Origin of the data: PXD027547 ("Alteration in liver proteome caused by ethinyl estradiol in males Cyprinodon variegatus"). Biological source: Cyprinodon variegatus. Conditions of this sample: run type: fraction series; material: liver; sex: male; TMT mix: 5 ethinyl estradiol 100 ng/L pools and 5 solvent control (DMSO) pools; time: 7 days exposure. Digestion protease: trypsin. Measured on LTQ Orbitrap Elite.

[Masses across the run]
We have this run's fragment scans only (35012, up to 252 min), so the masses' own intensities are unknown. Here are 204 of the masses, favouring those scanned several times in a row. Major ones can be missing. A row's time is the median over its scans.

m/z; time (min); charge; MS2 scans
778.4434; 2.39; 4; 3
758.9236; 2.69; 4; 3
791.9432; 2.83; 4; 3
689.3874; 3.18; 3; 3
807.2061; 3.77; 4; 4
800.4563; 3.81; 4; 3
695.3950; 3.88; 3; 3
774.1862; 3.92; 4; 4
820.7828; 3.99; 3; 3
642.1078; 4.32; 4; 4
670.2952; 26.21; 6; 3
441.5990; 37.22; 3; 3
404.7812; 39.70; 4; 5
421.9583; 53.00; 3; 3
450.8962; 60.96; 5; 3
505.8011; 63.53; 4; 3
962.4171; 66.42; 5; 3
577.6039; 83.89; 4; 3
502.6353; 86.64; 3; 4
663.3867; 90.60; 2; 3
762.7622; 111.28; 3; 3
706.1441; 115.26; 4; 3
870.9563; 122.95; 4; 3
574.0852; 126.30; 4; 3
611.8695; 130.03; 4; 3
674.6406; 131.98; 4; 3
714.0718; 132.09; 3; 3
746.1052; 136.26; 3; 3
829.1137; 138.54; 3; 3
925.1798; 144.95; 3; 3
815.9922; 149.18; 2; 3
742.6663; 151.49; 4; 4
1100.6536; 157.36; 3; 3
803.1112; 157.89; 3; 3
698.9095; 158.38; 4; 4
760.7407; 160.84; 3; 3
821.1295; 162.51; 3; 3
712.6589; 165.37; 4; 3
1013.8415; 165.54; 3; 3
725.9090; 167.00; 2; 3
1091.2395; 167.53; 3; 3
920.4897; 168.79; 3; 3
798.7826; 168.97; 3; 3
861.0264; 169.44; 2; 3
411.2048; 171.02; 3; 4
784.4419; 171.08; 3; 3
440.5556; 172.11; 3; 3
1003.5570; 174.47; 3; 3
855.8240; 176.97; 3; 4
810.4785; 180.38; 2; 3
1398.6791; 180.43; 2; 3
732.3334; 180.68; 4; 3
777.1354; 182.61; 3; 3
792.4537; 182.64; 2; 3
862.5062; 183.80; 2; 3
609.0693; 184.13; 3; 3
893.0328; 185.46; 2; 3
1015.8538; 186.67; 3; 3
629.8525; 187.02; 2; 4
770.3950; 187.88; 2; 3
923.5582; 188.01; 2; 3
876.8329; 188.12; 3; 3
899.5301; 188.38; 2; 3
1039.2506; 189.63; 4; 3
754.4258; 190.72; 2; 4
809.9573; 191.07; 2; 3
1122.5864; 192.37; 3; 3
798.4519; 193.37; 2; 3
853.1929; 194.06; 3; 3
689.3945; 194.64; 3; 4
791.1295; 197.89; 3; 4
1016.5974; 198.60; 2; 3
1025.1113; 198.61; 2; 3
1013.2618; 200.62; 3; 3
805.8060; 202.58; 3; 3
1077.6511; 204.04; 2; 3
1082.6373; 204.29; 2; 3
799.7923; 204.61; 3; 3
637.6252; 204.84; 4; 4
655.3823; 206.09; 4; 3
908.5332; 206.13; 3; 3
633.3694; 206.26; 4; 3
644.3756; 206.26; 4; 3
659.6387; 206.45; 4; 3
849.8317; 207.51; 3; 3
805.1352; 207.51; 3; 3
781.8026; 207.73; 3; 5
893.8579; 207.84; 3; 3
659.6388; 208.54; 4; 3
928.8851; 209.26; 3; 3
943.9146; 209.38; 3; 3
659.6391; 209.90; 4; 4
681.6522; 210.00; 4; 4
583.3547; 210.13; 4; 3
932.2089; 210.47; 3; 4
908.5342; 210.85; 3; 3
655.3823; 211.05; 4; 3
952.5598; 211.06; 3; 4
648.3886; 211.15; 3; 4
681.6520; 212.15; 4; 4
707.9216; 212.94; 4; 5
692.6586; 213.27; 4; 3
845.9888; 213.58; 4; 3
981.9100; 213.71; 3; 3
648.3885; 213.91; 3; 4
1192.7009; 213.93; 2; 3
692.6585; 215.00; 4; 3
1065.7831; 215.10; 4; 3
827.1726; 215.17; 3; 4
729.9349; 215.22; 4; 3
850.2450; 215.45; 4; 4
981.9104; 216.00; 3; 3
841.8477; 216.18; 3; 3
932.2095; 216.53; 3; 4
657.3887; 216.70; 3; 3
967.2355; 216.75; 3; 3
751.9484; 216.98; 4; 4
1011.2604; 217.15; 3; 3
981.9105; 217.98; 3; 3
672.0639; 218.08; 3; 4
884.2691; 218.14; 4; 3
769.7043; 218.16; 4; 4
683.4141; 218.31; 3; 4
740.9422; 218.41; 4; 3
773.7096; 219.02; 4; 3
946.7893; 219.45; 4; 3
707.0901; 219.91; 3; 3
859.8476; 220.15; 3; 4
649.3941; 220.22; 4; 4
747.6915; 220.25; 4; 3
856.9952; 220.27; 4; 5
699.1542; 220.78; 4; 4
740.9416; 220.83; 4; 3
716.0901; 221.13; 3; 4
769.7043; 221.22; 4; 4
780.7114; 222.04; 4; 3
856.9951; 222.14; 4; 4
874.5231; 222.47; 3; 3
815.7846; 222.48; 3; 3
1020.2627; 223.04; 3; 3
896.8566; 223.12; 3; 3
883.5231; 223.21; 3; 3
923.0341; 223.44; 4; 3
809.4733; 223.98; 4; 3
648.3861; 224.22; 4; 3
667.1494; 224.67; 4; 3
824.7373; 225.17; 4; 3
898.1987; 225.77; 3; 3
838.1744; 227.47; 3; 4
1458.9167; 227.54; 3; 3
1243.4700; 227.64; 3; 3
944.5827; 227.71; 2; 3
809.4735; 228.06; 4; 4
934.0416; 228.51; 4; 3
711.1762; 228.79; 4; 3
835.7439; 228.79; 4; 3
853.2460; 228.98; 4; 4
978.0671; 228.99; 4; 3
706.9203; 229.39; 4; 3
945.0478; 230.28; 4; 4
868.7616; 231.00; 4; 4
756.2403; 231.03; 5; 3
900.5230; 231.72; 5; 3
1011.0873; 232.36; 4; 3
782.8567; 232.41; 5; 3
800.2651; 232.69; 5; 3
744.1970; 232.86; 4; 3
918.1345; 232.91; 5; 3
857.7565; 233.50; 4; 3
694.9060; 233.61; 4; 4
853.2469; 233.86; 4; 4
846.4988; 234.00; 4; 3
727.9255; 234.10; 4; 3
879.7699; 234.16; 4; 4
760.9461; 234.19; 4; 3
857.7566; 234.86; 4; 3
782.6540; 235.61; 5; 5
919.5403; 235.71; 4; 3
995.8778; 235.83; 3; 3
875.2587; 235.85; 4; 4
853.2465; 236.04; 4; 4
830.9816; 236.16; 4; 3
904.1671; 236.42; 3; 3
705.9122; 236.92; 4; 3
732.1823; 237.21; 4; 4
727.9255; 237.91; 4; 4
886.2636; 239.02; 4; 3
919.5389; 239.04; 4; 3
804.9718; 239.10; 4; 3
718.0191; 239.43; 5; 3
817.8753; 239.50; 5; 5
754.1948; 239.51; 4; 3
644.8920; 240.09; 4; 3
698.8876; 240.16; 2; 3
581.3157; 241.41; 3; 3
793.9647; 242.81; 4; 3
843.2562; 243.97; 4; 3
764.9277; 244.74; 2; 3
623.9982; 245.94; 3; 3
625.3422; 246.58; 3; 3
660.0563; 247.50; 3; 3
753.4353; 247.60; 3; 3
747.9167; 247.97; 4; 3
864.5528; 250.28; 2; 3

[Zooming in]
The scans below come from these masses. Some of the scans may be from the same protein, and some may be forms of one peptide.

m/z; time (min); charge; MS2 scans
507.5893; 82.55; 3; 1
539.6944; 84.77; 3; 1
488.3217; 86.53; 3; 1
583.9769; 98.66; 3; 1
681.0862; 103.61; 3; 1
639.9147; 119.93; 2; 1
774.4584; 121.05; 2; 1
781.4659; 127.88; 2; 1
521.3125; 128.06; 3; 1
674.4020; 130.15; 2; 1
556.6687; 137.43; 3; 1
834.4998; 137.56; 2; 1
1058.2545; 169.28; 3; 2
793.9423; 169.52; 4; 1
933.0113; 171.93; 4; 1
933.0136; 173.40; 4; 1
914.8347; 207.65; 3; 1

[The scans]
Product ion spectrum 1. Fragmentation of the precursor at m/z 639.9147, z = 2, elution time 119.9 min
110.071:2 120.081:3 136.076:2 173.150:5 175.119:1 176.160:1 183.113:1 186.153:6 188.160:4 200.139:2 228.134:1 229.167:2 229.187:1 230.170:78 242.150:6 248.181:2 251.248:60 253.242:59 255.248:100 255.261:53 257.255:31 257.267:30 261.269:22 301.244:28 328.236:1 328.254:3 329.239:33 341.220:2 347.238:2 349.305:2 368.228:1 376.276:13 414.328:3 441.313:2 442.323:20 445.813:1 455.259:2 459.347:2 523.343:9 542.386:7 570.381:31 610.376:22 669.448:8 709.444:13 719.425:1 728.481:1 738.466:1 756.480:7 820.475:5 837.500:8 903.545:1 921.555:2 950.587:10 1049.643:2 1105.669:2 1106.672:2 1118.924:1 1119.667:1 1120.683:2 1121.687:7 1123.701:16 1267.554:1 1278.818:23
Proposed peptide: (+229.16)-VLQVSFK(+229.16) [very strong, 99%]
Protein: ELAV-like protein (A0A3Q2D623)
Labelled peaks:
110.071 2 n/a
120.081 3 immonium F
136.076 2 n/a
173.150 5 n/a
175.119 1 n/a
176.160 1 n/a
183.113 1 n/a
186.153 6 n/a
188.160 4 n/a
200.139 2 n/a
228.134 1 n/a
229.167 2 n/a
229.187 1 n/a
230.170 78 tag ion
242.150 6 n/a
248.181 2 n/a
251.248 60 n/a
253.242 59 n/a
255.248 100 n/a
255.261 53 n/a
257.255 31 n/a
257.267 30 n/a
261.269 22 n/a
301.244 28 a1+
328.236 1 n/a
328.254 3 n/a
329.239 33 b1+
341.220 2 internal-LQV
347.238 2 n/a
349.305 2 n/a
368.228 1 n/a
376.276 13 y1+
414.328 3 a2+
441.313 2 n/a
442.323 20 b2+
445.813 1 n/a
455.259 2 n/a
459.347 2 n/a
523.343 9 y2+
542.386 7 a3+
570.381 31 b3+
610.376 22 y3+
669.448 8 b4+
709.444 13 y4+
719.425 1 n/a
728.481 1 a5+
738.466 1 b5-H2O+
756.480 7 b5+
820.475 5 y5-NH3+
837.500 8 y5+
903.545 1 b6+
921.555 2 n/a
950.587 10 y6+
1049.643 2 n/a
1105.669 2 n/a
1106.672 2 n/a
1118.924 1 n/a
1119.667 1 n/a
1120.683 2 n/a
1121.687 7 n/a
1123.701 16 n/a
1267.554 1 n/a
1278.818 23 prec+

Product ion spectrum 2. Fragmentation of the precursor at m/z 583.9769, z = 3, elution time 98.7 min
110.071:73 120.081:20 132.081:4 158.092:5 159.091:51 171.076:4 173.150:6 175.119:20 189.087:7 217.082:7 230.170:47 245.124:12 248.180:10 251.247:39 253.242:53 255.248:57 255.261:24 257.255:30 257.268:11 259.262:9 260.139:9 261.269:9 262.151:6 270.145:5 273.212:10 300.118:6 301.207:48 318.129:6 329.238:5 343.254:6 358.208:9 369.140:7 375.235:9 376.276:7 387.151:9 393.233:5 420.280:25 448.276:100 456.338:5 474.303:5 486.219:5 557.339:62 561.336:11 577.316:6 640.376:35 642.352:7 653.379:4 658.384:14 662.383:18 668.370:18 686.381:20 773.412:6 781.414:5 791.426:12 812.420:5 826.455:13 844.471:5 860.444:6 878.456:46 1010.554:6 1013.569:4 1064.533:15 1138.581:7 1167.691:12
Proposed peptide: (+229.16)-AFHTWSETSVLSR [very strong, 99%]
Protein: Methylmalonate-semialdehyde/malonate-semialdehyde dehydrogenase [acylating], mitochondrial (A0A3Q2EJU0)
Labelled peaks:
110.071 73 immonium H
120.081 20 immonium F
132.081 4 n/a
158.092 5 y1-NH3+
159.091 51 immonium W
171.076 4 internal-TS-H2O
173.150 6 n/a
175.119 20 y1+
189.087 7 internal-TS
217.082 7 internal-SE
230.170 47 tag ion
245.124 12 y2-NH3+
248.180 10 n/a
251.247 39 n/a
253.242 53 n/a
255.248 57 n/a
255.261 24 n/a
257.255 30 n/a
257.268 11 n/a
259.262 9 n/a
260.139 9 n/a
261.269 9 n/a
262.151 6 y2+
270.145 5 n/a
273.212 10 a1+
300.118 6 internal-SET-H2O
301.207 48 b1+
318.129 6 internal-SET
329.238 5 n/a
343.254 6 n/a
358.208 9 y3-NH3+
369.140 7 n/a
375.235 9 y3+
376.276 7 n/a
387.151 9 n/a
393.233 5 n/a
420.280 25 a2+
448.276 100 b2+
456.338 5 n/a
474.303 5 y4+
486.219 5 n/a
557.339 62 a3+
561.336 11 y5+
577.316 6 n/a
640.376 35 n/a
642.352 7 n/a
653.379 4 n/a
658.384 14 a4+
662.383 18 y6+
668.370 18 b4-H2O+
686.381 20 b4+
773.412 6 y7-H2O+
781.414 5 n/a
791.426 12 y7+
812.420 5 n/a
826.455 13 n/a
844.471 5 n/a
860.444 6 y8-H2O+
878.456 46 y8+
1010.554 6 n/a
1013.569 4 n/a
1064.533 15 y9+
1138.581 7 n/a
1167.691 12 n/a

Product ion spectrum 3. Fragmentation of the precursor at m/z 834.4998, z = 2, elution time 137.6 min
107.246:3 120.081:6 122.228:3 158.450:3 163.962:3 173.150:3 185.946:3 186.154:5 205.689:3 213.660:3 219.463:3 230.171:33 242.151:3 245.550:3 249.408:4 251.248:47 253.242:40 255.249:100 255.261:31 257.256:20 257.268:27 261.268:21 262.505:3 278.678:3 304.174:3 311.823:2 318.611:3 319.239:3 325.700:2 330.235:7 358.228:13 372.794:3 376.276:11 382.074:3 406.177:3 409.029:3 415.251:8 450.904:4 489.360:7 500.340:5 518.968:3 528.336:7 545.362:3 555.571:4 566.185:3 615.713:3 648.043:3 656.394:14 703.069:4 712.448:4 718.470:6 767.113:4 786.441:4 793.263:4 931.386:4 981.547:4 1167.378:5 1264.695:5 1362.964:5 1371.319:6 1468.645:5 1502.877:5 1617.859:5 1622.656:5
Proposed peptide: (+229.16)-QGIQFFTQIK(+229.16) [very strong, 99%]
Protein: a variant or close relative of Methylmalonate-semialdehyde/malonate-semialdehyde dehydrogenase [acylating], mitochondrial (A0A3Q2EJU0)
Labelled peaks:
107.246 3 n/a
120.081 6 immonium F
122.228 3 n/a
158.450 3 n/a
163.962 3 n/a
173.150 3 n/a
185.946 3 n/a
186.154 5 n/a
205.689 3 n/a
213.660 3 n/a
219.463 3 n/a
230.171 33 tag ion
242.151 3 n/a
245.550 3 n/a
249.408 4 n/a
251.248 47 n/a
253.242 40 n/a
255.249 100 n/a
255.261 31 n/a
257.256 20 n/a
257.268 27 n/a
261.268 21 n/a
262.505 3 n/a
278.678 3 n/a
304.174 3 n/a
311.823 2 n/a
318.611 3 n/a
319.239 3 n/a
325.700 2 n/a
330.235 7 a1+
358.228 13 b1+
372.794 3 n/a
376.276 11 y1+
382.074 3 n/a
406.177 3 n/a
409.029 3 n/a
415.251 8 b2+
450.904 4 n/a
489.360 7 y2+
500.340 5 a3+
518.968 3 n/a
528.336 7 b3+
545.362 3 n/a
555.571 4 n/a
566.185 3 n/a
615.713 3 n/a
648.043 3 n/a
656.394 14 b4+
703.069 4 n/a
712.448 4 n/a
718.470 6 y4+
767.113 4 n/a
786.441 4 b5-NH3+
793.263 4 n/a
931.386 4 n/a
981.547 4 n/a
1167.378 5 n/a
1264.695 5 n/a
1362.964 5 n/a
1371.319 6 n/a
1468.645 5 n/a
1502.877 5 n/a
1617.859 5 n/a
1622.656 5 n/a

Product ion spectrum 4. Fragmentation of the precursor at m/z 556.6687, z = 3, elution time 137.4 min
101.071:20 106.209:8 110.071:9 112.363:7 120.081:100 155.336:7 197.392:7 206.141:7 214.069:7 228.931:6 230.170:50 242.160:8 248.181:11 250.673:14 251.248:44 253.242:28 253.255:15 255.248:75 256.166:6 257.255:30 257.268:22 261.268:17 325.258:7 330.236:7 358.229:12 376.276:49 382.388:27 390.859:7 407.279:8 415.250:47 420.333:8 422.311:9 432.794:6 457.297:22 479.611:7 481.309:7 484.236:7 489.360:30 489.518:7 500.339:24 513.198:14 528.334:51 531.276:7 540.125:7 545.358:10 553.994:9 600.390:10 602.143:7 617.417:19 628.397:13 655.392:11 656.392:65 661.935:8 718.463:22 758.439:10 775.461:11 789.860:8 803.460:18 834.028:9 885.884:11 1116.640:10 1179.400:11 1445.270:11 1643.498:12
The same neutral mass as scan 3, in a different charge state and at about the same time. The peaks in common include scan 3's b1+, b2+, b3+, b4+, y1+, y2+ and y4+.
Proposed peptide: (+229.16)-QGIQFFTQIK(+229.16) [very strong, 99%]
Protein: a variant or close relative of Methylmalonate-semialdehyde/malonate-semialdehyde dehydrogenase [acylating], mitochondrial (A0A3Q2EJU0)
Labelled peaks:
101.071 20 immonium Q
106.209 8 n/a
110.071 9 n/a
112.363 7 n/a
120.081 100 immonium F
155.336 7 n/a
197.392 7 n/a
206.141 7 n/a
214.069 7 n/a
228.931 6 n/a
230.170 50 tag ion
242.160 8 n/a
248.181 11 n/a
250.673 14 n/a
251.248 44 n/a
253.242 28 n/a
253.255 15 n/a
255.248 75 n/a
256.166 6 n/a
257.255 30 n/a
257.268 22 n/a
261.268 17 n/a
325.258 7 n/a
330.236 7 a1+
358.229 12 b1+
376.276 49 y1+
382.388 27 n/a
390.859 7 n/a
407.279 8 n/a
415.250 47 b2+
420.333 8 n/a
422.311 9 n/a
432.794 6 n/a
457.297 22 n/a
479.611 7 n/a
481.309 7 n/a
484.236 7 n/a
489.360 30 y2+
489.518 7 n/a
500.339 24 a3+
513.198 14 n/a
528.334 51 b3+
531.276 7 n/a
540.125 7 n/a
545.358 10 n/a
553.994 9 n/a
600.390 10 y3-NH3+
602.143 7 n/a
617.417 19 y3+
628.397 13 a4+
655.392 11 n/a
656.392 65 b4+
661.935 8 n/a
718.463 22 y4+
758.439 10 n/a
775.461 11 a5+
789.860 8 n/a
803.460 18 b5+
834.028 9 n/a
885.884 11 n/a
1116.640 10 n/a
1179.400 11 n/a
1445.270 11 n/a
1643.498 12 n/a

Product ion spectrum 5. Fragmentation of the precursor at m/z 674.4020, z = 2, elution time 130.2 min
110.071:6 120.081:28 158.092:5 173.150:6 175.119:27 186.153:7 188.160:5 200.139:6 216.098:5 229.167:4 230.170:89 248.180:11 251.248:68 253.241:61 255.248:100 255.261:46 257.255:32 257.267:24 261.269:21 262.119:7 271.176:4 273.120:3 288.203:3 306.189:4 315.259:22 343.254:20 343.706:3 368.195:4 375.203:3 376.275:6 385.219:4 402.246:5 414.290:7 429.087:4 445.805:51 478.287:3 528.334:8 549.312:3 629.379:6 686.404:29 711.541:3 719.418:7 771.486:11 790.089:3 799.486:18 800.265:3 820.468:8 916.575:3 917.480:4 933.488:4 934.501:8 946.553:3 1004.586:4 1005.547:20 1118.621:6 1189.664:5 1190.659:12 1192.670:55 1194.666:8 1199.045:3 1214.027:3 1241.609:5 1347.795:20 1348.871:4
Proposed peptide: (+229.16)-LANTGLFNLR [very strong, 99%]
Protein: Thimet oligopeptidase (A0A3Q2CY70)
Labelled peaks:
110.071 6 n/a
120.081 28 immonium F
158.092 5 y1-NH3+
173.150 6 n/a
175.119 27 y1+
186.153 7 n/a
188.160 5 n/a
200.139 6 n/a
216.098 5 n/a
229.167 4 n/a
230.170 89 tag ion
248.180 11 n/a
251.248 68 n/a
253.241 61 n/a
255.248 100 n/a
255.261 46 n/a
257.255 32 n/a
257.267 24 n/a
261.269 21 n/a
262.119 7 n/a
271.176 4 y2-NH3+
273.120 3 internal-NTG
288.203 3 y2+
306.189 4 n/a
315.259 22 a1+
343.254 20 b1+
343.706 3 n/a
368.195 4 n/a
375.203 3 internal-LFN
376.275 6 n/a
385.219 4 y3-NH3+
402.246 5 y3+
414.290 7 b2+
429.087 4 n/a
445.805 51 n/a
478.287 3 n/a
528.334 8 b3+
549.312 3 y4+
629.379 6 b4+
686.404 29 b5+
711.541 3 n/a
719.418 7 y6+
771.486 11 n/a
790.089 3 n/a
799.486 18 b6+
800.265 3 n/a
820.468 8 y7+
916.575 3 n/a
917.480 4 y8-NH3+
933.488 4 n/a
934.501 8 y8+
946.553 3 b7+
1004.586 4 n/a
1005.547 20 y9+
1118.621 6 n/a
1189.664 5 n/a
1190.659 12 n/a
1192.670 55 n/a
1194.666 8 n/a
1199.045 3 n/a
1214.027 3 n/a
1241.609 5 n/a
1347.795 20 prec+
1348.871 4 n/a

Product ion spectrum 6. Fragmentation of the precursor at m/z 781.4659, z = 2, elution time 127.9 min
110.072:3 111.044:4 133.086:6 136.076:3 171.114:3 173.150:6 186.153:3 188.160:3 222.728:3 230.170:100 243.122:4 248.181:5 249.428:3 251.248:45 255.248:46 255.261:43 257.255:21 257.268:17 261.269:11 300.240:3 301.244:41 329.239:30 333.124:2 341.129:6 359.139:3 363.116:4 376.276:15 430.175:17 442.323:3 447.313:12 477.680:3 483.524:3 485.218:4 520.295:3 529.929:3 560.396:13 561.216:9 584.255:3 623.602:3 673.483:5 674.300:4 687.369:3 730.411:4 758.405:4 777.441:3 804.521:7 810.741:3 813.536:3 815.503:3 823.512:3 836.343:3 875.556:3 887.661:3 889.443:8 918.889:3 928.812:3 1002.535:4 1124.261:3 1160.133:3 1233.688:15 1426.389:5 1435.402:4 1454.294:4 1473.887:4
Proposed peptide: (+229.16)-VPTC(+57.02)AMLLAK(+229.16) [very strong, 99%]
Protein: Methylmalonate-semialdehyde/malonate-semialdehyde dehydrogenase [acylating], mitochondrial (A0A3Q2EJU0)
Labelled peaks:
110.072 3 n/a
111.044 4 n/a
133.086 6 n/a
136.076 3 n/a
171.114 3 n/a
173.150 6 n/a
186.153 3 n/a
188.160 3 n/a
222.728 3 n/a
230.170 100 tag ion
243.122 4 n/a
248.181 5 n/a
249.428 3 n/a
251.248 45 n/a
255.248 46 n/a
255.261 43 n/a
257.255 21 n/a
257.268 17 n/a
261.269 11 n/a
300.240 3 n/a
301.244 41 a1+
329.239 30 b1+
333.124 2 internal-TC(+57.02)A
341.129 6 internal-PTC(+57.02)-H2O
359.139 3 internal-PTC(+57.02)
363.116 4 internal-C(+57.02)AM
376.276 15 y1+
430.175 17 internal-PTC(+57.02)A
442.323 3 n/a
447.313 12 y2+
477.680 3 n/a
483.524 3 n/a
485.218 4 n/a
520.295 3 n/a
529.929 3 n/a
560.396 13 y3+
561.216 9 internal-PTC(+57.02)AM
584.255 3 n/a
623.602 3 n/a
673.483 5 y4+
674.300 4 internal-PTC(+57.02)AML
687.369 3 b4+
730.411 4 a5+
758.405 4 b5+
777.441 3 n/a
804.521 7 y5+
810.741 3 n/a
813.536 3 n/a
815.503 3 n/a
823.512 3 n/a
836.343 3 n/a
875.556 3 y6+
887.661 3 n/a
889.443 8 b6+
918.889 3 n/a
928.812 3 n/a
1002.535 4 b7+
1124.261 3 n/a
1160.133 3 n/a
1233.688 15 y9+
1426.389 5 n/a
1435.402 4 n/a
1454.294 4 n/a
1473.887 4 n/a

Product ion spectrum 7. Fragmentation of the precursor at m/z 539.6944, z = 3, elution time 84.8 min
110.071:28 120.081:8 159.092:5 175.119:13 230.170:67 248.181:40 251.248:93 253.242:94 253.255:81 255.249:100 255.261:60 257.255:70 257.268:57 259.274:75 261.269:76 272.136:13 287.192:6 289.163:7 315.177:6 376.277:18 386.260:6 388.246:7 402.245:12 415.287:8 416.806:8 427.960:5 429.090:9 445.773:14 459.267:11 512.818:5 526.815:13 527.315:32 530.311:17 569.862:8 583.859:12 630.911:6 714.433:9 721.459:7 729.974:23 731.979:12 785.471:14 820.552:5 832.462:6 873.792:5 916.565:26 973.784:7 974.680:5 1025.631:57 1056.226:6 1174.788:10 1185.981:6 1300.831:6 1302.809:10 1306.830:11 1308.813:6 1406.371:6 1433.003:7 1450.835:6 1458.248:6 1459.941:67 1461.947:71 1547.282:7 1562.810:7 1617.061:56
Proposed peptide: (+229.16)-GGVSLAAVK(+229.16)K(+229.16) [strong, 90%]
Protein: Si:ch211-103n10.5 (A0A3Q2CTK4)
Labelled peaks:
110.071 28 n/a
120.081 8 n/a
159.092 5 n/a
175.119 13 n/a
230.170 67 tag ion
248.181 40 n/a
251.248 93 n/a
253.242 94 n/a
253.255 81 n/a
255.249 100 n/a
255.261 60 n/a
257.255 70 n/a
257.268 57 n/a
259.274 75 n/a
261.269 76 n/a
272.136 13 n/a
287.192 6 b1+
289.163 7 n/a
315.177 6 n/a
376.277 18 y1+
386.260 6 n/a
388.246 7 n/a
402.245 12 n/a
415.287 8 a3+
416.806 8 y3++
427.960 5 n/a
429.090 9 n/a
445.773 14 n/a
459.267 11 n/a
512.818 5 n/a
526.815 13 n/a
527.315 32 n/a
530.311 17 b4+
569.862 8 n/a
583.859 12 n/a
630.911 6 n/a
714.433 9 b6+
721.459 7 n/a
729.974 23 n/a
731.979 12 n/a
785.471 14 b7+
820.552 5 n/a
832.462 6 n/a
873.792 5 n/a
916.565 26 n/a
973.784 7 n/a
974.680 5 y5+
1025.631 57 n/a
1056.226 6 n/a
1174.788 10 y7+
1185.981 6 n/a
1300.831 6 n/a
1302.809 10 n/a
1306.830 11 n/a
1308.813 6 n/a
1406.371 6 n/a
1433.003 7 n/a
1450.835 6 n/a
1458.248 6 n/a
1459.941 67 n/a
1461.947 71 n/a
1547.282 7 n/a
1562.810 7 n/a
1617.061 56 prec+

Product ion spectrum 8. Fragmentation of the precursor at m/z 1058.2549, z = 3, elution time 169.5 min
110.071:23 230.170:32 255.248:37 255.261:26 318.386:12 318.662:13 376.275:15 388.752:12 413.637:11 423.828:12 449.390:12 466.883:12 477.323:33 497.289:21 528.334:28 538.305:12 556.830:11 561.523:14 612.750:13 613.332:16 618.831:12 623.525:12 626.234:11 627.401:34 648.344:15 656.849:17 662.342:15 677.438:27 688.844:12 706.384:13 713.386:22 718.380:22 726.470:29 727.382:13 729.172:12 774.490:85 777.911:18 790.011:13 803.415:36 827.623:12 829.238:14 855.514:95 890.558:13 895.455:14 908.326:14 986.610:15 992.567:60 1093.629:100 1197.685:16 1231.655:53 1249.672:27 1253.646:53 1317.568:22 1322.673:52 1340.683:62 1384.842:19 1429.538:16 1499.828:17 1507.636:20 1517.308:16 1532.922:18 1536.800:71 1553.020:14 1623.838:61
Proposed peptide: (+229.16)-GLQVVEHTC(+57.02)SITSLMLGETLPSITK(+229.16) [very strong, 99%]
Protein: Methylmalonate-semialdehyde/malonate-semialdehyde dehydrogenase [acylating], mitochondrial (A0A3Q2EJU0)
Labelled peaks:
110.071 23 immonium H
230.170 32 tag ion
255.248 37 n/a
255.261 26 n/a
318.386 12 n/a
318.662 13 n/a
376.275 15 y1+
388.752 12 n/a
413.637 11 n/a
423.828 12 n/a
449.390 12 n/a
466.883 12 n/a
477.323 33 y2+
497.289 21 n/a
528.334 28 b3+
538.305 12 b8-H2O++
556.830 11 n/a
561.523 14 n/a
612.750 13 n/a
613.332 16 n/a
618.831 12 n/a
623.525 12 n/a
626.234 11 n/a
627.401 34 b4+
648.344 15 n/a
656.849 17 n/a
662.342 15 n/a
677.438 27 y4+
688.844 12 n/a
706.384 13 n/a
713.386 22 n/a
718.380 22 b11-H2O++
726.470 29 b5+
727.382 13 b11++
729.172 12 n/a
774.490 85 y5+
777.911 18 b12++
790.011 13 n/a
803.415 36 n/a
827.623 12 n/a
829.238 14 n/a
855.514 95 b6+
890.558 13 n/a
895.455 14 n/a
908.326 14 n/a
986.610 15 n/a
992.567 60 b7+
1093.629 100 n/a
1197.685 16 n/a
1231.655 53 n/a
1249.672 27 n/a
1253.646 53 b9+
1317.568 22 n/a
1322.673 52 b10-H2O+
1340.683 62 b10+
1384.842 19 n/a
1429.538 16 n/a
1499.828 17 n/a
1507.636 20 n/a
1517.308 16 n/a
1532.922 18 n/a
1536.800 71 b12-H2O+
1553.020 14 n/a
1623.838 61 b13-H2O+

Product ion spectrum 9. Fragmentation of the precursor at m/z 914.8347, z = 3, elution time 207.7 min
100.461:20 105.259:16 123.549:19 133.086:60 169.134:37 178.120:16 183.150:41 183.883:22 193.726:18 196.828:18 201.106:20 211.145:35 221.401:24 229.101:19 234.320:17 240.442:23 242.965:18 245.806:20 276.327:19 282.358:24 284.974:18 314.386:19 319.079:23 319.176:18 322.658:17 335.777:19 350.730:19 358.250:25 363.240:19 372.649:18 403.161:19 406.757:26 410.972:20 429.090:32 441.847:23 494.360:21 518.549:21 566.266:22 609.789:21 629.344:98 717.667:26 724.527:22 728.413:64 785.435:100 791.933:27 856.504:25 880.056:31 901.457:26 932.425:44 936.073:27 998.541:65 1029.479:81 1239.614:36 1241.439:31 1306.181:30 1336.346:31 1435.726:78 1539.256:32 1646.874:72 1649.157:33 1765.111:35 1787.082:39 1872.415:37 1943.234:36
Proposed peptide: (+229.16)-DVGQVGVNVPIPVPLPMFSFTGSR [strong, 90%]
Protein: Methylmalonate-semialdehyde/malonate-semialdehyde dehydrogenase [acylating], mitochondrial (A0A3Q2EJU0)
Labelled peaks:
100.461 20 n/a
105.259 16 n/a
123.549 19 n/a
133.086 60 n/a
169.134 37 n/a
178.120 16 n/a
183.150 41 n/a
183.883 22 n/a
193.726 18 n/a
196.828 18 n/a
201.106 20 n/a
211.145 35 n/a
221.401 24 n/a
229.101 19 n/a
234.320 17 n/a
240.442 23 n/a
242.965 18 n/a
245.806 20 n/a
276.327 19 n/a
282.358 24 n/a
284.974 18 n/a
314.386 19 n/a
319.079 23 n/a
319.176 18 y3+
322.658 17 n/a
335.777 19 n/a
350.730 19 n/a
358.250 25 n/a
363.240 19 n/a
372.649 18 n/a
403.161 19 n/a
406.757 26 n/a
410.972 20 n/a
429.090 32 n/a
441.847 23 n/a
494.360 21 n/a
518.549 21 n/a
566.266 22 n/a
609.789 21 n/a
629.344 98 b4+
717.667 26 n/a
724.527 22 n/a
728.413 64 b5+
785.435 100 b6+
791.933 27 n/a
856.504 25 n/a
880.056 31 n/a
901.457 26 n/a
932.425 44 y8+
936.073 27 n/a
998.541 65 b8+
1029.479 81 y9+
1239.614 36 y11+
1241.439 31 n/a
1306.181 30 n/a
1336.346 31 n/a
1435.726 78 y13+
1539.256 32 n/a
1646.874 72 n/a
1649.157 33 n/a
1765.111 35 n/a
1787.082 39 n/a
1872.415 37 n/a
1943.234 36 n/a

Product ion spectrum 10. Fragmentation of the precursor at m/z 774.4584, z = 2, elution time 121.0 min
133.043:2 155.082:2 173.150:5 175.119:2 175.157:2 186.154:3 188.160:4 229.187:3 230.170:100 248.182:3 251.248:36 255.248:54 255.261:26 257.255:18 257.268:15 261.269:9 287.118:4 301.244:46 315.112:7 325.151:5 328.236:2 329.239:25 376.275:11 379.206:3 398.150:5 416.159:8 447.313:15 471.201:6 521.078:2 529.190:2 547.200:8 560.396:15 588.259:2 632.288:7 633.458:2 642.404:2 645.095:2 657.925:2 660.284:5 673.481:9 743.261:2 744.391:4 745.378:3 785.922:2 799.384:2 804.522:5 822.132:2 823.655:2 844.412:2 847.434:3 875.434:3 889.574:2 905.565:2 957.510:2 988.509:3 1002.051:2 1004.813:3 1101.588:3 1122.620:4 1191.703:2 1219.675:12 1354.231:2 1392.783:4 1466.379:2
Proposed peptide: (+229.16)-VPGC(+57.02)TMLLAK(+229.16) [very strong, 99%]
Protein: a variant or close relative of Methylmalonate-semialdehyde/malonate-semialdehyde dehydrogenase [acylating], mitochondrial (A0A3Q2EJU0)
Labelled peaks:
133.043 2 immonium C(cam)
155.082 2 n/a
173.150 5 n/a
175.119 2 n/a
175.157 2 n/a
186.154 3 n/a
188.160 4 n/a
229.187 3 n/a
230.170 100 tag ion
248.182 3 n/a
251.248 36 n/a
255.248 54 n/a
255.261 26 n/a
257.255 18 n/a
257.268 15 n/a
261.269 9 n/a
287.118 4 n/a
301.244 46 a1+
315.112 7 internal-PGC(+57.02)
325.151 5 n/a
328.236 2 n/a
329.239 25 b1+
376.275 11 y1+
379.206 3 n/a
398.150 5 n/a
416.159 8 internal-PGC(+57.02)T
447.313 15 y2+
471.201 6 n/a
521.078 2 n/a
529.190 2 n/a
547.200 8 internal-PGC(+57.02)TM
560.396 15 y3+
588.259 2 n/a
632.288 7 n/a
633.458 2 n/a
642.404 2 n/a
645.095 2 n/a
657.925 2 n/a
660.284 5 internal-PGC(+57.02)TML
673.481 9 y4+
743.261 2 n/a
744.391 4 b5+
745.378 3 n/a
785.922 2 n/a
799.384 2 n/a
804.522 5 y5+
822.132 2 n/a
823.655 2 n/a
844.412 2 n/a
847.434 3 a6+
875.434 3 b6+
889.574 2 n/a
905.565 2 y6+
957.510 2 n/a
988.509 3 b7+
1002.051 2 n/a
1004.813 3 n/a
1101.588 3 n/a
1122.620 4 y8+
1191.703 2 n/a
1219.675 12 y9+
1354.231 2 n/a
1392.783 4 n/a
1466.379 2 n/a

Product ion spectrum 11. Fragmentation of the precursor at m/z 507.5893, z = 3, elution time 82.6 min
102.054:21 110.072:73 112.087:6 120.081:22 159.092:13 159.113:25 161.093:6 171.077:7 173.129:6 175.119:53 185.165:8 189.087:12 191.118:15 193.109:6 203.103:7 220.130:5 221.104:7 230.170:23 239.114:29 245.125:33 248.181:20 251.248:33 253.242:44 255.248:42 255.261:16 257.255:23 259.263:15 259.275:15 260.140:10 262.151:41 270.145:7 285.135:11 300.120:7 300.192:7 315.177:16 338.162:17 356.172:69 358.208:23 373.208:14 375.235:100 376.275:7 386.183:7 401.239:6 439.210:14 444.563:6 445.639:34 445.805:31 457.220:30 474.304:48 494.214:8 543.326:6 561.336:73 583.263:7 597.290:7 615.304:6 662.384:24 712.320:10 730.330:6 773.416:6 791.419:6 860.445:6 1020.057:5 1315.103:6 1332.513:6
Against scan 2, the neutral mass is about 229.16 Da lighter. The peaks in common include that scan's y1+, y2+, y3+, y4+, y5+, y6+ and y7+. Moved by the same mass: that scan's b4+ to 457.22.
Proposed peptide: AFHTWSETSVLSR [very strong, 99%]
Protein: Methylmalonate-semialdehyde/malonate-semialdehyde dehydrogenase [acylating], mitochondrial (A0A3Q2EJU0)
Labelled peaks:
102.054 21 immonium E
110.072 73 immonium H
112.087 6 immonium R-NH3
120.081 22 immonium F
159.092 13 immonium W
159.113 25 n/a
161.093 6 internal-TS-CO
171.077 7 internal-TS-H2O
173.129 6 n/a
175.119 53 y1+
185.165 8 n/a
189.087 12 internal-TS
191.118 15 a2+
193.109 6 n/a
203.103 7 n/a
220.130 5 n/a
221.104 7 internal-HT-H2O
230.170 23 n/a
239.114 29 internal-HT
245.125 33 y2-NH3+
248.181 20 n/a
251.248 33 n/a
253.242 44 n/a
255.248 42 n/a
255.261 16 n/a
257.255 23 n/a
259.263 15 n/a
259.275 15 n/a
260.140 10 n/a
262.151 41 y2+
270.145 7 n/a
285.135 11 internal-FH
300.120 7 n/a
300.192 7 internal-SVL
315.177 16 n/a
338.162 17 b3-H2O+
356.172 69 b3+
358.208 23 y3-NH3+
373.208 14 n/a
375.235 100 y3+
376.275 7 n/a
386.183 7 internal-FHT
401.239 6 internal-TSVL
439.210 14 b4-H2O+
444.563 6 n/a
445.639 34 n/a
445.805 31 n/a
457.220 30 b4+
474.304 48 y4+
494.214 8 n/a
543.326 6 y5-H2O+
561.336 73 y5+
583.263 7 n/a
597.290 7 n/a
615.304 6 n/a
662.384 24 y6+
712.320 10 b6-H2O+
730.330 6 b6+
773.416 6 y7-H2O+
791.419 6 y7+
860.445 6 y8-H2O+
1020.057 5 n/a
1315.103 6 n/a
1332.513 6 n/a

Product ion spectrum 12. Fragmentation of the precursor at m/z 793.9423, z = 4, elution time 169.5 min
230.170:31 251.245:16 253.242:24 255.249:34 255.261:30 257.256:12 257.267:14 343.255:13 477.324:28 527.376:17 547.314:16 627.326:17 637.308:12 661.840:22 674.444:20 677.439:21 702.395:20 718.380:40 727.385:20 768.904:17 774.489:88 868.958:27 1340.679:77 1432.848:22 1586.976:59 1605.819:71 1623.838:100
The same neutral mass as scan 8, at another charge and at about the same time. Recurring here: scan 8's b10+, b11++, y2+, y4+ and y5+.
Proposed peptide: (+229.16)-GLQVVEHTC(+57.02)SITSLMLGETLPSITK(+229.16) [strong, 90%]
Protein: Methylmalonate-semialdehyde/malonate-semialdehyde dehydrogenase [acylating], mitochondrial (A0A3Q2EJU0)
Labelled peaks:
230.170 31 tag ion
251.245 16 n/a
253.242 24 n/a
255.249 34 n/a
255.261 30 n/a
257.256 12 n/a
257.267 14 n/a
343.255 13 n/a
477.324 28 y2+
527.376 17 n/a
547.314 16 b8++
627.326 17 b9++
637.308 12 n/a
661.840 22 b10-H2O++
674.444 20 n/a
677.439 21 y4+
702.395 20 n/a
718.380 40 b11-H2O++
727.385 20 b11++
768.904 17 b12-H2O++
774.489 88 y5+
868.958 27 b14-H2O++
1340.679 77 b10+
1432.848 22 n/a
1586.976 59 n/a
1605.819 71 n/a
1623.838 100 b13-H2O+

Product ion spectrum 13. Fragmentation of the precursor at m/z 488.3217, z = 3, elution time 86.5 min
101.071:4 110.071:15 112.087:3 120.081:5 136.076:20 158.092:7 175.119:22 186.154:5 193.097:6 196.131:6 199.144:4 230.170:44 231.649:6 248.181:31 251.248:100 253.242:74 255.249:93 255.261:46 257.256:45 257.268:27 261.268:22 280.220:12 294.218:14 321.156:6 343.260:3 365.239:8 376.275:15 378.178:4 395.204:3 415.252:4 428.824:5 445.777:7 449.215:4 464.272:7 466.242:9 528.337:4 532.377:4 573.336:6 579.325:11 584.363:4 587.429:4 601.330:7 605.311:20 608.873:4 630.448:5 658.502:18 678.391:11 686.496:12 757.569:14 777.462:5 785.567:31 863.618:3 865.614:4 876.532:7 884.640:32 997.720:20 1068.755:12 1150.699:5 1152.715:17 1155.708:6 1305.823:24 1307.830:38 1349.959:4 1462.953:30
Proposed peptide: (+229.16)-K(+229.16)VVVLAGYR [very strong, 99%]
Protein: Cytochrome P450 2K1-like (A0A3Q2E367)
Labelled peaks:
101.071 4 n/a
110.071 15 n/a
112.087 3 immonium R-NH3
120.081 5 n/a
136.076 20 immonium Y
158.092 7 y1-NH3+
175.119 22 y1+
186.154 5 n/a
193.097 6 n/a
196.131 6 n/a
199.144 4 n/a
230.170 44 tag ion
231.649 6 n/a
248.181 31 n/a
251.248 100 n/a
253.242 74 n/a
255.249 93 n/a
255.261 46 n/a
257.256 45 n/a
257.268 27 n/a
261.268 22 n/a
280.220 12 n/a
294.218 14 b1++
321.156 6 y2-NH3+
343.260 3 n/a
365.239 8 n/a
376.275 15 n/a
378.178 4 y3-NH3+
395.204 3 y3+
415.252 4 n/a
428.824 5 n/a
445.777 7 n/a
449.215 4 y4-NH3+
464.272 7 n/a
466.242 9 y4+
528.337 4 n/a
532.377 4 n/a
573.336 6 n/a
579.325 11 y5+
584.363 4 n/a
587.429 4 b1+
601.330 7 n/a
605.311 20 n/a
608.873 4 n/a
630.448 5 n/a
658.502 18 a2+
678.391 11 y6+
686.496 12 b2+
757.569 14 a3+
777.462 5 y7+
785.567 31 b3+
863.618 3 n/a
865.614 4 n/a
876.532 7 y8+
884.640 32 b4+
997.720 20 b5+
1068.755 12 b6+
1150.699 5 n/a
1152.715 17 n/a
1155.708 6 n/a
1305.823 24 n/a
1307.830 38 n/a
1349.959 4 n/a
1462.953 30 prec+

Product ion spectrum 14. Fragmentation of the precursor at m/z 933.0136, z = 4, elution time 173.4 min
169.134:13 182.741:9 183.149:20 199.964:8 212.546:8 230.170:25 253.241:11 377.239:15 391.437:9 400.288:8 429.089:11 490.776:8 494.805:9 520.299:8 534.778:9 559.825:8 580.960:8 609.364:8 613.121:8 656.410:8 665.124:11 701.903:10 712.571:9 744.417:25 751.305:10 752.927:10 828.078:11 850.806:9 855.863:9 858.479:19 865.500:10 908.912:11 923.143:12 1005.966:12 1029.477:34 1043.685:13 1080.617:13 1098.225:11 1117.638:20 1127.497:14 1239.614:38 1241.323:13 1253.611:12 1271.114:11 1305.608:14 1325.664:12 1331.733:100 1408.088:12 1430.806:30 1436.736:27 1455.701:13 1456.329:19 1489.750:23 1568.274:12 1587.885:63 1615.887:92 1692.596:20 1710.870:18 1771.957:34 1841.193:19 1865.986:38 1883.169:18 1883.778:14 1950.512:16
Compared with scan 9, the neutral mass is about 986.54 Da heavier. Recurring here: scan 9's y9+ and y11+. Shifted by that mass: scan 9's b4+ to 1615.89 (b10+ here), b6+ to 1771.96 (b12+ here).
Proposed peptide: (+229.16)-K(+229.16)YTHEVDVGQVGVNVPIPVPLPMFSFTGSR [strong, 90%]
Protein: Methylmalonate-semialdehyde/malonate-semialdehyde dehydrogenase [acylating], mitochondrial (A0A3Q2EJU0)
Labelled peaks:
169.134 13 n/a
182.741 9 n/a
183.149 20 n/a
199.964 8 n/a
212.546 8 n/a
230.170 25 tag ion
253.241 11 n/a
377.239 15 n/a
391.437 9 n/a
400.288 8 n/a
429.089 11 n/a
490.776 8 n/a
494.805 9 b4++
520.299 8 n/a
534.778 9 n/a
559.825 8 n/a
580.960 8 n/a
609.364 8 n/a
613.121 8 n/a
656.410 8 n/a
665.124 11 n/a
701.903 10 n/a
712.571 9 n/a
744.417 25 b9++
751.305 10 n/a
752.927 10 n/a
828.078 11 n/a
850.806 9 n/a
855.863 9 n/a
858.479 19 n/a
865.500 10 n/a
908.912 11 n/a
923.143 12 n/a
1005.966 12 n/a
1029.477 34 y9+
1043.685 13 n/a
1080.617 13 n/a
1098.225 11 n/a
1117.638 20 b5+
1127.497 14 n/a
1239.614 38 y11+
1241.323 13 n/a
1253.611 12 n/a
1271.114 11 n/a
1305.608 14 n/a
1325.664 12 n/a
1331.733 100 b7+
1408.088 12 n/a
1430.806 30 b8+
1436.736 27 n/a
1455.701 13 n/a
1456.329 19 b23-NH3++
1489.750 23 n/a
1568.274 12 n/a
1587.885 63 a10+
1615.887 92 b10+
1692.596 20 n/a
1710.870 18 n/a
1771.957 34 b12+
1841.193 19 n/a
1865.986 38 n/a
1883.169 18 n/a
1883.778 14 n/a
1950.512 16 n/a

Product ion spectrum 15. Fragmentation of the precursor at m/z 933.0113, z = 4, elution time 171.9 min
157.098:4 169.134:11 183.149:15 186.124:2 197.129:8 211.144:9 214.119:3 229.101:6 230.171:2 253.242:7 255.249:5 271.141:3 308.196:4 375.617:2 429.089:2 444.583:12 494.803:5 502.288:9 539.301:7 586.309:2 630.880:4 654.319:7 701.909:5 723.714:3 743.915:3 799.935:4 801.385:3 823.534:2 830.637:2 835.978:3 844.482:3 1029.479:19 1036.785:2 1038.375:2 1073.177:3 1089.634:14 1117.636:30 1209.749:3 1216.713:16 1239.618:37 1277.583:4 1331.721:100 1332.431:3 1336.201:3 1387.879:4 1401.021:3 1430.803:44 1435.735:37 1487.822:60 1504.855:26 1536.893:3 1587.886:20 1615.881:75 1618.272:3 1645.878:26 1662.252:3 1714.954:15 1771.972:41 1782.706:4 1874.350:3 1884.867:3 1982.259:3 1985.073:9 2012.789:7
The same precursor as scan 14. The peaks in common include that scan's b4++, b5+, b7+, b8+, b10+, b12+, y9+ and y11+.
Proposed peptide: (+229.16)-K(+229.16)YTHEVDVGQVGVNVPIPVPLPMFSFTGSR [very strong, 99%]
Protein: Methylmalonate-semialdehyde/malonate-semialdehyde dehydrogenase [acylating], mitochondrial (A0A3Q2EJU0)
Labelled peaks:
157.098 4 internal-VG
169.134 11 internal-VP-CO
183.149 15 internal-PI-CO
186.124 2 internal-VN-CO
197.129 8 internal-VP
211.144 9 internal-PI
214.119 3 internal-VN
229.101 6 internal-PM
230.171 2 tag ion
253.242 7 n/a
255.249 5 n/a
271.141 3 internal-GVN
308.196 4 internal-PIP
375.617 2 n/a
429.089 2 n/a
444.583 12 b7+++
494.803 5 b4++
502.288 9 n/a
539.301 7 b10+++
586.309 2 n/a
630.880 4 n/a
654.319 7 y6+
701.909 5 n/a
723.714 3 n/a
743.915 3 n/a
799.935 4 b10-NH3++
801.385 3 y7+
823.534 2 a3+
830.637 2 n/a
835.978 3 n/a
844.482 3 n/a
1029.479 19 y9+
1036.785 2 n/a
1038.375 2 n/a
1073.177 3 n/a
1089.634 14 n/a
1117.636 30 b5+
1209.749 3 n/a
1216.713 16 b6+
1239.618 37 y11+
1277.583 4 n/a
1331.721 100 b7+
1332.431 3 n/a
1336.201 3 n/a
1387.879 4 n/a
1401.021 3 n/a
1430.803 44 b8+
1435.735 37 y13+
1487.822 60 b9+
1504.855 26 n/a
1536.893 3 n/a
1587.886 20 a10+
1615.881 75 b10+
1618.272 3 n/a
1645.878 26 y15+
1662.252 3 n/a
1714.954 15 b11+
1771.972 41 b12+
1782.706 4 n/a
1874.350 3 n/a
1884.867 3 n/a
1982.259 3 n/a
1985.073 9 b14+
2012.789 7 n/a

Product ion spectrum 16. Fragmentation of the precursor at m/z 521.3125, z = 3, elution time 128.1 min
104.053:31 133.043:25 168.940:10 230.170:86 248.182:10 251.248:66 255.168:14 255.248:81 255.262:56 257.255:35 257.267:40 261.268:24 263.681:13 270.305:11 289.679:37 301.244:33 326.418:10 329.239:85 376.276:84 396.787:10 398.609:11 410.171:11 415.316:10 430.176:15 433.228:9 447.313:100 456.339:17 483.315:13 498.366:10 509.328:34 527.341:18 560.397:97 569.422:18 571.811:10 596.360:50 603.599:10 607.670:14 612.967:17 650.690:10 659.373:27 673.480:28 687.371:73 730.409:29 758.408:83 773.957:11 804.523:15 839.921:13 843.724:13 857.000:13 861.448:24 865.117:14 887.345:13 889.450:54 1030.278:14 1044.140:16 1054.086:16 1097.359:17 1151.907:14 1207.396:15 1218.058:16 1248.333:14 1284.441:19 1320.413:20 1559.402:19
Same neutral mass as scan 6, in a different charge state and at about the same time. The peaks in common include that scan's b4+, b5+, b6+, y1+, y2+, y3+, y4+ and y5+.
Proposed peptide: (+229.16)-VPTC(+57.02)AMLLAK(+229.16) [very strong, 99%]
Protein: Methylmalonate-semialdehyde/malonate-semialdehyde dehydrogenase [acylating], mitochondrial (A0A3Q2EJU0)
Labelled peaks:
104.053 31 immonium M
133.043 25 immonium C(cam)
168.940 10 n/a
230.170 86 tag ion
248.182 10 n/a
251.248 66 n/a
255.168 14 n/a
255.248 81 n/a
255.262 56 n/a
257.255 35 n/a
257.267 40 n/a
261.268 24 n/a
263.681 13 n/a
270.305 11 n/a
289.679 37 n/a
301.244 33 a1+
326.418 10 n/a
329.239 85 b1+
376.276 84 y1+
396.787 10 n/a
398.609 11 n/a
410.171 11 n/a
415.316 10 n/a
430.176 15 internal-PTC(+57.02)A
433.228 9 n/a
447.313 100 y2+
456.339 17 n/a
483.315 13 n/a
498.366 10 n/a
509.328 34 b3-H2O+
527.341 18 b3+
560.397 97 y3+
569.422 18 n/a
571.811 10 n/a
596.360 50 n/a
603.599 10 n/a
607.670 14 n/a
612.967 17 n/a
650.690 10 n/a
659.373 27 a4+
673.480 28 y4+
687.371 73 b4+
730.409 29 a5+
758.408 83 b5+
773.957 11 n/a
804.523 15 y5+
839.921 13 n/a
843.724 13 n/a
857.000 13 n/a
861.448 24 a6+
865.117 14 n/a
887.345 13 n/a
889.450 54 b6+
1030.278 14 n/a
1044.140 16 n/a
1054.086 16 n/a
1097.359 17 n/a
1151.907 14 n/a
1207.396 15 n/a
1218.058 16 n/a
1248.333 14 n/a
1284.441 19 n/a
1320.413 20 n/a
1559.402 19 n/a

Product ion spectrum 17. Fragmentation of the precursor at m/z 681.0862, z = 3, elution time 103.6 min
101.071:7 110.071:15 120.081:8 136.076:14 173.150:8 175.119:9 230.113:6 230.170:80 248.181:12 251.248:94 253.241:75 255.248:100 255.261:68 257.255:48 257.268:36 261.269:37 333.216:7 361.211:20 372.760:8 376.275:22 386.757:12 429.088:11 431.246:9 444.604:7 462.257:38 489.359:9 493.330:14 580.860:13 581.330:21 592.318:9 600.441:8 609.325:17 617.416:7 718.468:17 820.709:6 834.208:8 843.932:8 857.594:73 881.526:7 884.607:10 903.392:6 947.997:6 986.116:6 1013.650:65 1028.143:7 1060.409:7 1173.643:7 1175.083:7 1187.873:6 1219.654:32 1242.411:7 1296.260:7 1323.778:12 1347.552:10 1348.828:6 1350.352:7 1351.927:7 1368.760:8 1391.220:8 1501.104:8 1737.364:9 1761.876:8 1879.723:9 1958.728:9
Proposed peptide: (+229.16)-K(+229.16)QGIQFYTQIK(+229.16) [very strong, 99%]
Protein: Methylmalonate-semialdehyde/malonate-semialdehyde dehydrogenase [acylating], mitochondrial (A0A3Q2EJU0)
Labelled peaks:
101.071 7 immonium Q
110.071 15 n/a
120.081 8 immonium F
136.076 14 immonium Y
173.150 8 n/a
175.119 9 n/a
230.113 6 n/a
230.170 80 tag ion
248.181 12 n/a
251.248 94 n/a
253.241 75 n/a
255.248 100 n/a
255.261 68 n/a
257.255 48 n/a
257.268 36 n/a
261.269 37 n/a
333.216 7 n/a
361.211 20 n/a
372.760 8 n/a
376.275 22 y1+
386.757 12 b3++
429.088 11 n/a
431.246 9 n/a
444.604 7 n/a
462.257 38 n/a
489.359 9 y2+
493.330 14 n/a
580.860 13 b6++
581.330 21 n/a
592.318 9 n/a
600.441 8 n/a
609.325 17 n/a
617.416 7 y3+
718.468 17 y4+
820.709 6 n/a
834.208 8 n/a
843.932 8 n/a
857.594 73 n/a
881.526 7 y5+
884.607 10 n/a
903.392 6 n/a
947.997 6 n/a
986.116 6 n/a
1013.650 65 b5+
1028.143 7 n/a
1060.409 7 n/a
1173.643 7 n/a
1175.083 7 n/a
1187.873 6 n/a
1219.654 32 n/a
1242.411 7 n/a
1296.260 7 n/a
1323.778 12 b7+
1347.552 10 n/a
1348.828 6 n/a
1350.352 7 n/a
1351.927 7 n/a
1368.760 8 n/a
1391.220 8 n/a
1501.104 8 n/a
1737.364 9 n/a
1761.876 8 n/a
1879.723 9 n/a
1958.728 9 n/a

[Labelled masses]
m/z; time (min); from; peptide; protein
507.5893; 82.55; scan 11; AFHTWSETSVLSR; Methylmalonate-semialdehyde/malonate-semialdehyde dehydrogenase [acylating], mitochondrial (A0A3Q2EJU0)
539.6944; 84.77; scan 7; (+229.16)-GGVSLAAVK(+229.16)K(+229.16); Si:ch211-103n10.5 (A0A3Q2CTK4)
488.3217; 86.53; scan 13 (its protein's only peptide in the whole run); (+229.16)-K(+229.16)VVVLAGYR; Cytochrome P450 2K1-like (A0A3Q2E367) (rests on one peptide)
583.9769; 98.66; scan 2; (+229.16)-AFHTWSETSVLSR; Methylmalonate-semialdehyde/malonate-semialdehyde dehydrogenase [acylating], mitochondrial (A0A3Q2EJU0)
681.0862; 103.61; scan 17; (+229.16)-K(+229.16)QGIQFYTQIK(+229.16); Methylmalonate-semialdehyde/malonate-semialdehyde dehydrogenase [acylating], mitochondrial (A0A3Q2EJU0)
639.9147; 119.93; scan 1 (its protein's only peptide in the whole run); (+229.16)-VLQVSFK(+229.16); ELAV-like protein (A0A3Q2D623) (rests on one peptide)
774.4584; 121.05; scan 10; (+229.16)-VPGC(+57.02)TMLLAK(+229.16); a variant or close relative of Methylmalonate-semialdehyde/malonate-semialdehyde dehydrogenase [acylating], mitochondrial (A0A3Q2EJU0)
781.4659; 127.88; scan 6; (+229.16)-VPTC(+57.02)AMLLAK(+229.16); Methylmalonate-semialdehyde/malonate-semialdehyde dehydrogenase [acylating], mitochondrial (A0A3Q2EJU0)
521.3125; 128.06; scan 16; (+229.16)-VPTC(+57.02)AMLLAK(+229.16); Methylmalonate-semialdehyde/malonate-semialdehyde dehydrogenase [acylating], mitochondrial (A0A3Q2EJU0)
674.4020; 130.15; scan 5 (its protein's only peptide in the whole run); (+229.16)-LANTGLFNLR; Thimet oligopeptidase (A0A3Q2CY70) (rests on one peptide)
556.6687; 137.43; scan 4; (+229.16)-QGIQFFTQIK(+229.16); a variant or close relative of Methylmalonate-semialdehyde/malonate-semialdehyde dehydrogenase [acylating], mitochondrial (A0A3Q2EJU0)
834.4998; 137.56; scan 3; (+229.16)-QGIQFFTQIK(+229.16); a variant or close relative of Methylmalonate-semialdehyde/malonate-semialdehyde dehydrogenase [acylating], mitochondrial (A0A3Q2EJU0)
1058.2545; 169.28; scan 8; (+229.16)-GLQVVEHTC(+57.02)SITSLMLGETLPSITK(+229.16); Methylmalonate-semialdehyde/malonate-semialdehyde dehydrogenase [acylating], mitochondrial (A0A3Q2EJU0)
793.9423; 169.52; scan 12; (+229.16)-GLQVVEHTC(+57.02)SITSLMLGETLPSITK(+229.16); Methylmalonate-semialdehyde/malonate-semialdehyde dehydrogenase [acylating], mitochondrial (A0A3Q2EJU0)
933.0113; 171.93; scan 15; (+229.16)-K(+229.16)YTHEVDVGQVGVNVPIPVPLPMFSFTGSR; Methylmalonate-semialdehyde/malonate-semialdehyde dehydrogenase [acylating], mitochondrial (A0A3Q2EJU0)
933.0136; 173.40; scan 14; (+229.16)-K(+229.16)YTHEVDVGQVGVNVPIPVPLPMFSFTGSR; Methylmalonate-semialdehyde/malonate-semialdehyde dehydrogenase [acylating], mitochondrial (A0A3Q2EJU0)
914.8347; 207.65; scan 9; (+229.16)-DVGQVGVNVPIPVPLPMFSFTGSR; Methylmalonate-semialdehyde/malonate-semialdehyde dehydrogenase [acylating], mitochondrial (A0A3Q2EJU0)

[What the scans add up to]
- Scans 2, 3, 4, 6, 8, 9, 10, 11, 12, 14, 15, 16 and 17: 8 peptides of Methylmalonate-semialdehyde/malonate-semialdehyde dehydrogenase [acylating], mitochondrial (A0A3Q2EJU0) or of its close relatives.